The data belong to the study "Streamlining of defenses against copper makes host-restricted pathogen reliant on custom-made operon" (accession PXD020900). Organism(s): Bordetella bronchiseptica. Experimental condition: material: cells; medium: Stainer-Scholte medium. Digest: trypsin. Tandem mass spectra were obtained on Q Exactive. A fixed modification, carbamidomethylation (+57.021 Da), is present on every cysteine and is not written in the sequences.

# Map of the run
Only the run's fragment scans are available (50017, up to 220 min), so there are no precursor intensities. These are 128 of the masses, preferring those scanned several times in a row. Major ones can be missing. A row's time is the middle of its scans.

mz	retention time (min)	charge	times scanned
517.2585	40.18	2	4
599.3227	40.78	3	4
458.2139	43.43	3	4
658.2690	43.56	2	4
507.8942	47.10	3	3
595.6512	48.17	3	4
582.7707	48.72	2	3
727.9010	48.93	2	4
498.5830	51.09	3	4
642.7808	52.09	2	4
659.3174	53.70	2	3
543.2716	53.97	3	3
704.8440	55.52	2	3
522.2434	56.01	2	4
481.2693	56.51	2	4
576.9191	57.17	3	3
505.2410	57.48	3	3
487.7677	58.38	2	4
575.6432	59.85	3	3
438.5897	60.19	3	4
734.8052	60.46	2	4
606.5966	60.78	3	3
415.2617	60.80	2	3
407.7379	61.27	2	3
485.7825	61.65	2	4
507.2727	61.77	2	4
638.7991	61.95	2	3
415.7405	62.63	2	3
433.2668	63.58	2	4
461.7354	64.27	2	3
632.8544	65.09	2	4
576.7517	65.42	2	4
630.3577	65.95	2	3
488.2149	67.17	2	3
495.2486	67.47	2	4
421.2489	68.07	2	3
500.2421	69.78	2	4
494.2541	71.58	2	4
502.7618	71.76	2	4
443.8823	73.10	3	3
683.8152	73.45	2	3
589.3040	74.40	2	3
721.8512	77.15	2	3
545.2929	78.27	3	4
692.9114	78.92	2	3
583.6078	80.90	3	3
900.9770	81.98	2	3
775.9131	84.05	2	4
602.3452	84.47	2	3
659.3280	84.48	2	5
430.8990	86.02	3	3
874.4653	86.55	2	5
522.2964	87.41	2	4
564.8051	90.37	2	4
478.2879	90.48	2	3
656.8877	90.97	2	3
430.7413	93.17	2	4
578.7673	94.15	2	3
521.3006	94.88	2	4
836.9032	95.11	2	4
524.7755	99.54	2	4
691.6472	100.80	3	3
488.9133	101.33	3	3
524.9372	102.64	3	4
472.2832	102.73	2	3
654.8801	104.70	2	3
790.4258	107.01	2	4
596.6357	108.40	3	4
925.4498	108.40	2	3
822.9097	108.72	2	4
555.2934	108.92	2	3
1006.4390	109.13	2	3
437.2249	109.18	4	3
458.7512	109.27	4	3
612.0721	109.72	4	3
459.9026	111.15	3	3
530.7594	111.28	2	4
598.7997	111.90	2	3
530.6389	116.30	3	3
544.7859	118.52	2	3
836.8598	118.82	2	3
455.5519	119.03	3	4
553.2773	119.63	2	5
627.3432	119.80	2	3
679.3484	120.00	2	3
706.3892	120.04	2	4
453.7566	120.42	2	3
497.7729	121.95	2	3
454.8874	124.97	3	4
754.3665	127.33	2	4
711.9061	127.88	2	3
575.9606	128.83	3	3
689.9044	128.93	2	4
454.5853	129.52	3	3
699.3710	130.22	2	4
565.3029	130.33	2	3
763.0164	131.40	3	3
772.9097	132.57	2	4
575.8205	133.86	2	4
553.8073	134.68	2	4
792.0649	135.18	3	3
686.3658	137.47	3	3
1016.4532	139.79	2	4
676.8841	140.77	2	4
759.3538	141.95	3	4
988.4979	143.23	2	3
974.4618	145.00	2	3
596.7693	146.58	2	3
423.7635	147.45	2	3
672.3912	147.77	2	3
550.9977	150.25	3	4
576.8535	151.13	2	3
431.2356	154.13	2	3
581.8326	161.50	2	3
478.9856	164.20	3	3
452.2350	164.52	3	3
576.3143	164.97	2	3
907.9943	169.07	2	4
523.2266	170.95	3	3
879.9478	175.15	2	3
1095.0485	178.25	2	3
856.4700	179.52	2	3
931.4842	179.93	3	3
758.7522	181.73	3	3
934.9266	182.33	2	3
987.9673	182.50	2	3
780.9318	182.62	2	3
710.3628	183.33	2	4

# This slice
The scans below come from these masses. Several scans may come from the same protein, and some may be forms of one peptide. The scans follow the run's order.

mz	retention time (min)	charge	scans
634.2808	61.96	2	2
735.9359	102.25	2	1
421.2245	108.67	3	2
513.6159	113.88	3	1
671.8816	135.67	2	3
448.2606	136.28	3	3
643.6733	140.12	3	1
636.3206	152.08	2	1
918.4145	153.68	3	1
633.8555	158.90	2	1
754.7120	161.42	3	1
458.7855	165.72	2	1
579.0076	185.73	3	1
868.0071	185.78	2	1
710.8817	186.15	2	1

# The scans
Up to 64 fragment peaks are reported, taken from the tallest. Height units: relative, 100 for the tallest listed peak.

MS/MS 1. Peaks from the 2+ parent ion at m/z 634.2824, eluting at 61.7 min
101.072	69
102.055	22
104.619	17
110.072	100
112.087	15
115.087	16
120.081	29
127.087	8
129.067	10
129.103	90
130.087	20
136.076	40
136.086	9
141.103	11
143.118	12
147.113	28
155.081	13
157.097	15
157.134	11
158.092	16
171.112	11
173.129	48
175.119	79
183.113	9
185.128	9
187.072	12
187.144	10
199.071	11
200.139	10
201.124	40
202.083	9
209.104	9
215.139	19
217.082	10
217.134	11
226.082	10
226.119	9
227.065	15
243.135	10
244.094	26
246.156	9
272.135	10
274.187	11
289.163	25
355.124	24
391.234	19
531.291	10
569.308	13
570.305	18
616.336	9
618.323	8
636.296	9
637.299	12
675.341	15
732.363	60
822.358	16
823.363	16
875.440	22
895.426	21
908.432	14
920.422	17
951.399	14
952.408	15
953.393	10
Proposed peptide: EDQYGGSLENR - 0.99
Interpreted peaks:
Q immonium: 101.072
a1: 102.055
R-NH3 immonium: 112.087
Y immonium: 136.076
y1-NH3: 158.092
y1: 175.119
internal GGS: 202.083
a2: 217.082
b2-H2O: 227.065
y2-NH3: 272.135
y2: 289.163
b3-H2O: 355.124
y4: 531.291
y5: 618.323
y6: 675.341
y7: 732.363
y8: 895.426

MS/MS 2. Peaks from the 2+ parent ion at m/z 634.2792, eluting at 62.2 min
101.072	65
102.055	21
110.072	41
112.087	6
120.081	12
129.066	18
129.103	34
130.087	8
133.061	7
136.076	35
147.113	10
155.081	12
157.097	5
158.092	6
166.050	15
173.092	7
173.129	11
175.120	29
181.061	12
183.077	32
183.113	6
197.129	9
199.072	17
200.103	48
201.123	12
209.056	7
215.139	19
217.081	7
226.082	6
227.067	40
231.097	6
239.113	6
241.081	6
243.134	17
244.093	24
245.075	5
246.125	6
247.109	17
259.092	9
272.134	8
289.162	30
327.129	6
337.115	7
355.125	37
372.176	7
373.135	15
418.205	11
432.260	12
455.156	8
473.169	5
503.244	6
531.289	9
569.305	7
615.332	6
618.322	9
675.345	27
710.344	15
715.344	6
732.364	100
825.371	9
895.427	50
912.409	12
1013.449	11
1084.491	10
The same precursor as scan 1. Recurring here: scan 1's y1, y2, y4, y5, y6, y7 and y8.
Proposed peptide: EDQYGGSLENR - 0.99
Interpreted peaks:
Q immonium: 101.072
a1: 102.055
R-NH3 immonium: 112.087
Y immonium: 136.076
y1-NH3: 158.092
internal SL-CO: 173.129
y1: 175.120
internal SL-H2O: 183.113
internal SL: 201.123
internal LE-CO: 215.139
a2: 217.081
b2-H2O: 227.067
internal LE: 243.134
internal DQ: 244.093
b2: 245.075
y2-NH3: 272.134
y2: 289.162
b3-H2O: 355.125
b3: 373.135
y3: 418.205
y9-H2O 2+: 503.244
y4: 531.289
y5: 618.322
y6: 675.345
y7-NH3: 715.344
y7: 732.364
y8: 895.427

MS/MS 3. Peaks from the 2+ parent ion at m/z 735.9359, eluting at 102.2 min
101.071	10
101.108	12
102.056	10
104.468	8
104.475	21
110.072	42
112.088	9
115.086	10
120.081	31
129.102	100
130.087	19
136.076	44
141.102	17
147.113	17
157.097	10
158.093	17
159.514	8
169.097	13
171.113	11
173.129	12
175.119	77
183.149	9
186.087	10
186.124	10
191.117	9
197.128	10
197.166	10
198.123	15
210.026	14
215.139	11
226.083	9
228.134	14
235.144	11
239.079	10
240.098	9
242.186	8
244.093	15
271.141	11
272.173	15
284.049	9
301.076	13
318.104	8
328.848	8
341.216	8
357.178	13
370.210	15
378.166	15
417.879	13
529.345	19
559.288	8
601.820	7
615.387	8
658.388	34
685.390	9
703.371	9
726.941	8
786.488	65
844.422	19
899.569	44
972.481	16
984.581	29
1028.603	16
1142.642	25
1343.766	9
Proposed peptide: KSLNEIKEVLAAR - 0.99
Interpreted peaks:
a1: 101.108
E immonium: 102.056
R-NH3 immonium: 112.088
y1-NH3: 158.093
y1: 175.119
b2-H2O: 198.123
internal LNE: 357.178
y5: 529.345
y6: 658.388
b6: 685.390
precursor-H2O 2+: 726.941
y7: 786.488
y8: 899.569
y9: 1028.603
y10: 1142.642

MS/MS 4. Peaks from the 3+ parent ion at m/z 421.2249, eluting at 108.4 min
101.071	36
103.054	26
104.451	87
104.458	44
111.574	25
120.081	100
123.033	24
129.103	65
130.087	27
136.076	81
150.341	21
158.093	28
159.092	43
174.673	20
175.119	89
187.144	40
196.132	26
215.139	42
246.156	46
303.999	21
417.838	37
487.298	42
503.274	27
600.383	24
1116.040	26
Proposed peptide: unidentified

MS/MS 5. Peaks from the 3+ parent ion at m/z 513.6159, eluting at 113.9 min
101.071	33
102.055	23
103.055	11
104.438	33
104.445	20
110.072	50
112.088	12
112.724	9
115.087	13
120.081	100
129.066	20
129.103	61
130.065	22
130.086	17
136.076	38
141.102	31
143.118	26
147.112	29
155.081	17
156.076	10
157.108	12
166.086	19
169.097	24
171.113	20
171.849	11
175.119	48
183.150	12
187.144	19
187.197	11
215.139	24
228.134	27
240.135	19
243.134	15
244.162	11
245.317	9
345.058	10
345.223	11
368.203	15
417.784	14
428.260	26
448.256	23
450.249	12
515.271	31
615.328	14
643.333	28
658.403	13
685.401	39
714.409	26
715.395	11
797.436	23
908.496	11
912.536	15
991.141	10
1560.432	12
Proposed peptide: RGPGFQVPFAHAVR - 0.90
Interpreted peaks:
Q immonium: 101.071
H immonium: 110.072
R-NH3 immonium: 112.088
F immonium: 120.081
y1-H2O: 157.108
y1: 175.119
y3: 345.223
b4: 368.203
b5: 515.271
b6: 643.333
y7: 797.436

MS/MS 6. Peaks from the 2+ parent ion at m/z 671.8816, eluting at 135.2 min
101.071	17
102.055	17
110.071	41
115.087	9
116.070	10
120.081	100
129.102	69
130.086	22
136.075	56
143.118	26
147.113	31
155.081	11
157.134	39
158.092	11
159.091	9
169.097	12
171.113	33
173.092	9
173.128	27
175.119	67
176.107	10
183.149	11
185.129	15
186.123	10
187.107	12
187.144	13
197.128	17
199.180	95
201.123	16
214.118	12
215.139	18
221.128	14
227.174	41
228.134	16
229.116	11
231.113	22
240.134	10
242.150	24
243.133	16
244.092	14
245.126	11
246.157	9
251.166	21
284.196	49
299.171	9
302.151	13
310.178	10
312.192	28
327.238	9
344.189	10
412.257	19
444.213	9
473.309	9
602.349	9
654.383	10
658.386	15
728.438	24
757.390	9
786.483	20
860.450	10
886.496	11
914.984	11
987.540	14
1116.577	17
Against scan 3, the neutral mass is about 128.11 Da lighter. Recurring here: scan 3's y1, y6 and y7.
Proposed peptide: SLNEIKEVLAAR - 0.90
Interpreted peaks:
E immonium: 102.055
y1-NH3: 158.092
a2: 173.128
y1: 175.119
b2: 201.123
y2: 246.157
b4: 444.213
y6: 658.386
y7: 786.483

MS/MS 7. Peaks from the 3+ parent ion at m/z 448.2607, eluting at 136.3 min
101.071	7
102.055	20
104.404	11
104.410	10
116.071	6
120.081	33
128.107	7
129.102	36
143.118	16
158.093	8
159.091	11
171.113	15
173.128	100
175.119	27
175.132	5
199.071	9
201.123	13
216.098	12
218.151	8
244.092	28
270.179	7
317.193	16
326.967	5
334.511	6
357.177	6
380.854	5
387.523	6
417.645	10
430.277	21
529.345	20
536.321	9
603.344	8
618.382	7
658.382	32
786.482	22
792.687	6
Same neutral mass as scan 6, at another charge. The peaks in common include that scan's b2, y1, y6 and y7.
Proposed peptide: SLNEIKEVLAAR - 0.99
Interpreted peaks:
E immonium: 102.055
y1-NH3: 158.093
a2: 173.128
y1: 175.119
b2: 201.123
internal NE-CO: 216.098
internal NE: 244.092
y3: 317.193
internal LNE: 357.177
y4: 430.277
y5: 529.345
y6: 658.382
y7: 786.482

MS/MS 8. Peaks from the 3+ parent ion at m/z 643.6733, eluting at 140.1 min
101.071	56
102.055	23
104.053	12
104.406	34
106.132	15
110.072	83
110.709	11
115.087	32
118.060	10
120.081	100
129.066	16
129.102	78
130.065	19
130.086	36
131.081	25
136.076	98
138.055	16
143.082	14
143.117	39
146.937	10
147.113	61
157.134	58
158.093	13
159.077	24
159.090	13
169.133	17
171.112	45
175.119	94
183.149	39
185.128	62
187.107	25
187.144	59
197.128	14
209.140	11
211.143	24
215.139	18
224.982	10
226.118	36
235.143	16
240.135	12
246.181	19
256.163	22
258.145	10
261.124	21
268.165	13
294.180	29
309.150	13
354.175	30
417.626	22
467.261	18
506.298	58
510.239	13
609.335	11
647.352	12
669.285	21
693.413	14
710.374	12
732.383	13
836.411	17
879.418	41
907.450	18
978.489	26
Proposed peptide: LAAAGTPQQLAASQDPYVK - 0.99
Interpreted peaks:
Q immonium: 101.071
y1-H2O: 129.102
y1-NH3: 130.086
Y immonium: 136.076
y1: 147.113
a2: 157.134
b2: 185.128
y2: 246.181
b3: 256.163
internal PQQ: 354.175
b6-H2O: 467.261
y4: 506.298
internal PQQLAA: 609.335
b8: 710.374
y7: 836.411
y8: 907.450
y9: 978.489

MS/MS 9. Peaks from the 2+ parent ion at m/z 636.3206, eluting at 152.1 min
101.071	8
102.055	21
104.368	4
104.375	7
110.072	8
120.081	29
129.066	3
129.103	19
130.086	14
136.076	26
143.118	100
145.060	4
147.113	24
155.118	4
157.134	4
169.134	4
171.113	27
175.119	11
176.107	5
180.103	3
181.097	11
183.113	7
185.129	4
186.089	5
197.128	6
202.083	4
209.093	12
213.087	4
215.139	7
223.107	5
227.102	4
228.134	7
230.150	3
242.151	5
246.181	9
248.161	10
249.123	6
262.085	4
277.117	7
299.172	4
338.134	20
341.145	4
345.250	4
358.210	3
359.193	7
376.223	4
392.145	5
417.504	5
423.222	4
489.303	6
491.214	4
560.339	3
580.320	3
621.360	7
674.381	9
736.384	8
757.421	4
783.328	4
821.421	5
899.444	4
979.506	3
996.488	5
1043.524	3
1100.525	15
Proposed peptide: (-17.03)-QPELM(+15.99)NALQTK - 0.99
Interpreted peaks:
Q immonium: 101.071
E immonium: 102.055
y1-H2O: 129.103
y1-NH3: 130.086
y1: 147.113
a2: 181.097
b2: 209.093
y2-H2O: 230.150
y2: 248.161
internal NAL: 299.172
b3: 338.134
y3-H2O: 358.210
y3-NH3: 359.193
y3: 376.223
y4: 489.303
y5: 560.339
y6: 674.381
y7-CH4SO: 757.421
b7: 783.328
y7: 821.421

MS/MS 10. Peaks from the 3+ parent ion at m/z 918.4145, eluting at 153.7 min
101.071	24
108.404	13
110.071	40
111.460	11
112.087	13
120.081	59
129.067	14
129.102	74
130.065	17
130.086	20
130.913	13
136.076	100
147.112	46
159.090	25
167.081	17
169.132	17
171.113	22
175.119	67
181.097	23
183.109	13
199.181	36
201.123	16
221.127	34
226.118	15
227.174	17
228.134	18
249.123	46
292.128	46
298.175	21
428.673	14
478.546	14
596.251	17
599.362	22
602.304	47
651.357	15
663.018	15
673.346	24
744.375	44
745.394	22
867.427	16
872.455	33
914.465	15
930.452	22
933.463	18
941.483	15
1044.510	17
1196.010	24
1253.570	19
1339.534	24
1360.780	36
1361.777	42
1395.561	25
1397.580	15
Proposed peptide: not identified

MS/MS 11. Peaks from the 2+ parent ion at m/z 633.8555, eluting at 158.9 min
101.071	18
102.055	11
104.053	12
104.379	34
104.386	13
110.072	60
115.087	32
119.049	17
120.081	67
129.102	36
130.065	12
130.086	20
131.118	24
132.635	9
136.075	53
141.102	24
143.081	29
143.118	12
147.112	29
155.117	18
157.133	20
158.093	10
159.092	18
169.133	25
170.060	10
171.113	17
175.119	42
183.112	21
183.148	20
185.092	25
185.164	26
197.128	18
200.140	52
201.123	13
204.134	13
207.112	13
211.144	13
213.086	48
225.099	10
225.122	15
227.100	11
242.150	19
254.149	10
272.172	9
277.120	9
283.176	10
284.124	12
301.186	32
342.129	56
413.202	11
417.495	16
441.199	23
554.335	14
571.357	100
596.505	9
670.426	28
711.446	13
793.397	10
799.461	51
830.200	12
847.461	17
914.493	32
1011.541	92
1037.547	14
Proposed peptide: AALPDEVPLSVR - 0.99
Interpreted peaks:
E immonium: 102.055
a2: 115.087
b2: 143.081
y1-NH3: 158.093
y1: 175.119
internal PDE: 342.129
internal PDEV: 441.199
y5-NH3: 554.335
y5: 571.357
y6: 670.426
b8: 793.397
y7: 799.461
y8: 914.493
y9: 1011.541

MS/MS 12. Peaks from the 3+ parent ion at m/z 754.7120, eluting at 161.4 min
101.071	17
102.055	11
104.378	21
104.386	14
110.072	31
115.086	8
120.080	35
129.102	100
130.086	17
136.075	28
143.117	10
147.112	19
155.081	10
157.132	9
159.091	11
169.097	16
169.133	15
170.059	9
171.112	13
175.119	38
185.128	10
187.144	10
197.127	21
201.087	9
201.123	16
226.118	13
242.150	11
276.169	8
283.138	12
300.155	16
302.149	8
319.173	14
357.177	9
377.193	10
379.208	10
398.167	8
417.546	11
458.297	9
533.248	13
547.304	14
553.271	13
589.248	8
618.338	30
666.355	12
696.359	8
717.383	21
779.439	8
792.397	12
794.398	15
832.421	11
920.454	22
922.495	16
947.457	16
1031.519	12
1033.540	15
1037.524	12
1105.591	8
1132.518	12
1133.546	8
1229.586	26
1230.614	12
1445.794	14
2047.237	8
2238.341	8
Proposed peptide: IQHLGNEAGLPGQDDVAAVMAR - 0.99
Interpreted peaks:
Q immonium: 101.071
E immonium: 102.055
H immonium: 110.072
y1: 175.119
b2: 242.150
internal PGQ: 283.138
internal DVAA: 357.177
y3: 377.193
b3: 379.208
internal PGQD: 398.167
y5: 547.304
y6: 618.338
b7: 792.397
y8: 832.421
b9: 920.454
y9: 947.457
b10: 1033.540
y12: 1229.586

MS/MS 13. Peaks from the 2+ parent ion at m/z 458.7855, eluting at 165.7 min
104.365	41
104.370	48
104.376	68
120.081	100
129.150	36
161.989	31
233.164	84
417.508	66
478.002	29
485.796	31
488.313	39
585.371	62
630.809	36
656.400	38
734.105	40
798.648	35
Proposed peptide: LFAPLSLR - 0.90
Interpreted peaks:
F immonium: 120.081
a2: 233.164
y4: 488.313
y5: 585.371
y6: 656.400

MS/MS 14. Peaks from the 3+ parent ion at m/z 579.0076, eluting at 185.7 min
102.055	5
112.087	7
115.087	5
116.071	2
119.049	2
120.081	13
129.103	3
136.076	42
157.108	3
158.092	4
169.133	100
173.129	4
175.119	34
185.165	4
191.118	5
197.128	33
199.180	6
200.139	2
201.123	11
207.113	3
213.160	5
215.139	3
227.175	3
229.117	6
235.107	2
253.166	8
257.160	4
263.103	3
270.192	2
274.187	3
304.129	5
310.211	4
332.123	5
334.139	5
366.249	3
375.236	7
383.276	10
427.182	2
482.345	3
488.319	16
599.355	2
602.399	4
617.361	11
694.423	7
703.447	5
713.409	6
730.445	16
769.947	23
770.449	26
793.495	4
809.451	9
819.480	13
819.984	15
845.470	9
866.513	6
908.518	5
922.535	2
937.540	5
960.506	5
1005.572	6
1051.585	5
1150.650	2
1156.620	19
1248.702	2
Proposed peptide: PVLLRPVDDLELTVR - 0.99
Interpreted peaks:
E immonium: 102.055
R-NH3 immonium: 112.087
y1-H2O: 157.108
y1-NH3: 158.092
a2: 169.133
internal TV-CO: 173.129
y1: 175.119
internal VL-CO: 185.165
b2: 197.128
internal LL-CO: 199.180
internal TV: 201.123
internal VL: 213.160
internal LT: 215.139
internal LL: 227.175
internal DL: 229.117
y2-NH3: 257.160
internal LR: 270.192
y2: 274.187
b3: 310.211
y3: 375.236
internal LLR: 383.276
internal PVDD: 427.182
internal VLLR: 482.345
y4: 488.319
y5-H2O: 599.355
y5: 617.361
y12 2+: 713.409
y6: 730.445
y13 2+: 769.947
y13 2+ M+1: 770.449
y14 2+: 819.480
y14 2+ M+1: 819.984
y7: 845.470
y8: 960.506
b9: 1005.572
y10: 1156.620

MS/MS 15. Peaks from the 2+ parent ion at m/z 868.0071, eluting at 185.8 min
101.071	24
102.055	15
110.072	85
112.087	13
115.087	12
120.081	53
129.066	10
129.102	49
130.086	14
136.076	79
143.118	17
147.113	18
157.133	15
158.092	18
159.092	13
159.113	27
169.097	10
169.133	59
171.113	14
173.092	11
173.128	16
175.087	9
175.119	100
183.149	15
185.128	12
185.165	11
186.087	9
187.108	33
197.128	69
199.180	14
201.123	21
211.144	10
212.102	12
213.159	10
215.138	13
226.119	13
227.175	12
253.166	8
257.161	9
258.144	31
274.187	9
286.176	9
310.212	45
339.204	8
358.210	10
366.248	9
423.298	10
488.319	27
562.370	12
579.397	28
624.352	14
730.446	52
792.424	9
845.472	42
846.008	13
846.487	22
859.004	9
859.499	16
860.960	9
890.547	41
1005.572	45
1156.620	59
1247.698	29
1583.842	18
The same neutral mass as scan 14, at another charge and at about the same time. The peaks in common include scan 14's b3, b9, y1, y2, y4, y6, y7 and y10.
Proposed peptide: PVLLRPVDDLELTVR - 0.99
Interpreted peaks:
E immonium: 102.055
R-NH3 immonium: 112.087
y1-NH3: 158.092
a2: 169.133
internal TV-CO: 173.128
y1: 175.119
internal VL-CO: 185.165
b2: 197.128
internal LL-CO: 199.180
internal TV: 201.123
internal VL: 213.159
internal LT: 215.138
internal LL: 227.175
y2-NH3: 257.161
y2: 274.187
b3: 310.212
y3-NH3: 358.210
b4: 423.298
y4: 488.319
b5-NH3: 562.370
b5: 579.397
b11 2+: 624.352
y6: 730.446
y7: 845.472
precursor-H2O 2+: 859.004
precursor-NH3 2+: 859.499
b8: 890.547
b9: 1005.572
y10: 1156.620
b11: 1247.698

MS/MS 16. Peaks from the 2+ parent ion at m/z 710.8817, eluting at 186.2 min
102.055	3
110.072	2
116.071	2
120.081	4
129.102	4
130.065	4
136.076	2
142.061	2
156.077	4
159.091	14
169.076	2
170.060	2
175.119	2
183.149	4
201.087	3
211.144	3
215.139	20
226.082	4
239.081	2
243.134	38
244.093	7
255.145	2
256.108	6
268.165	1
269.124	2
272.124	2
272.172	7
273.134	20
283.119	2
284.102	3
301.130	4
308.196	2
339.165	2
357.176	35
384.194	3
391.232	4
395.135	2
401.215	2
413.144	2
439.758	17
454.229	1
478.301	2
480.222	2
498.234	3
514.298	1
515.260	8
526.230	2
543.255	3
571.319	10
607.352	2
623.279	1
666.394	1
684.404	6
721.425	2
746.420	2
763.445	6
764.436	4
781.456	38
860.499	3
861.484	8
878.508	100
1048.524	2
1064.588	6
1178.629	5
Proposed peptide: LENWPPLGLERP - 0.99
Interpreted peaks:
E immonium: 102.055
y1: 116.071
W immonium: 159.091
internal PL-CO: 183.149
internal PL: 211.144
a2: 215.139
internal EN-H2O: 226.082
b2: 243.134
internal EN: 244.093
y2-NH3: 255.145
internal PLG: 268.165
y2: 272.172
internal NW-CO: 273.134
internal NW: 301.130
internal PPL: 308.196
b3-H2O: 339.165
b3: 357.176
y7 2+: 391.232
y3: 401.215
y8 2+: 439.758
internal PPLGL: 478.301
y4: 514.298
a4: 515.260
b4-NH3: 526.230
b4: 543.255
y5: 571.319
b5-NH3: 623.279
y6-H2O: 666.394
y6: 684.404
y7-H2O: 763.445
y7-NH3: 764.436
y7: 781.456
y8-H2O: 860.499
y8-NH3: 861.484
y8: 878.508
y9: 1064.588
y10: 1178.629

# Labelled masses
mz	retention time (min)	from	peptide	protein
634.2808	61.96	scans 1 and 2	EDQYGGSLENR	Oxidoreductase, FAD/FMN dependent (A0ABR4RL33)
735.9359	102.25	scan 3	KSLNEIKEVLAAR	rpoA
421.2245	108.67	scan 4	unlabelled	-
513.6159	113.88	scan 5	RGPGFQVPFAHAVR	Oxidoreductase, FAD/FMN dependent (A0ABR4RL33)
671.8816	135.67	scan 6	SLNEIKEVLAAR	rpoA
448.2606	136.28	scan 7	SLNEIKEVLAAR	rpoA
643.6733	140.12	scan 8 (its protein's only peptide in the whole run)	LAAAGTPQQLAASQDPYVK	ABC transporter, ATP-binding protein (A0ABR4RKR8) (rests on one peptide)
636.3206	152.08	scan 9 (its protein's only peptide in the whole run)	(-17.03)-QPELM(+15.99)NALQTK	atpE (rests on one peptide)
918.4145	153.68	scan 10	unlabelled	-
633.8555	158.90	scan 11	AALPDEVPLSVR	Oxidoreductase, FAD/FMN dependent (A0ABR4RL33)
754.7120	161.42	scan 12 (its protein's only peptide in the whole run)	IQHLGNEAGLPGQDDVAAVMAR	Carbohydrate kinase, PfkB family (A0ABR4RAC0) (rests on one peptide)
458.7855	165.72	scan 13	LFAPLSLR	Oxidoreductase, FAD/FMN dependent (A0ABR4RL33)
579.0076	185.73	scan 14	PVLLRPVDDLELTVR	rpoA
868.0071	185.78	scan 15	PVLLRPVDDLELTVR	rpoA
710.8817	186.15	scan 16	LENWPPLGLERP	rpoA

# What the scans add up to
- Scans 1, 2, 5, 11 and 13: 4 peptides of Oxidoreductase, FAD/FMN dependent (L490_0119, A0ABR4RL33). These scans cover residues 10-17, 203-213, 226-237 and 290-303 of its 383 residues.
- Scans 3, 6, 7, 14, 15 and 16: 4 peptides of DNA-directed RNA polymerase subunit alpha (rpoA, P0A4E6). These scans cover residues 250-264, 297-309 and 317-328 of its 328 residues.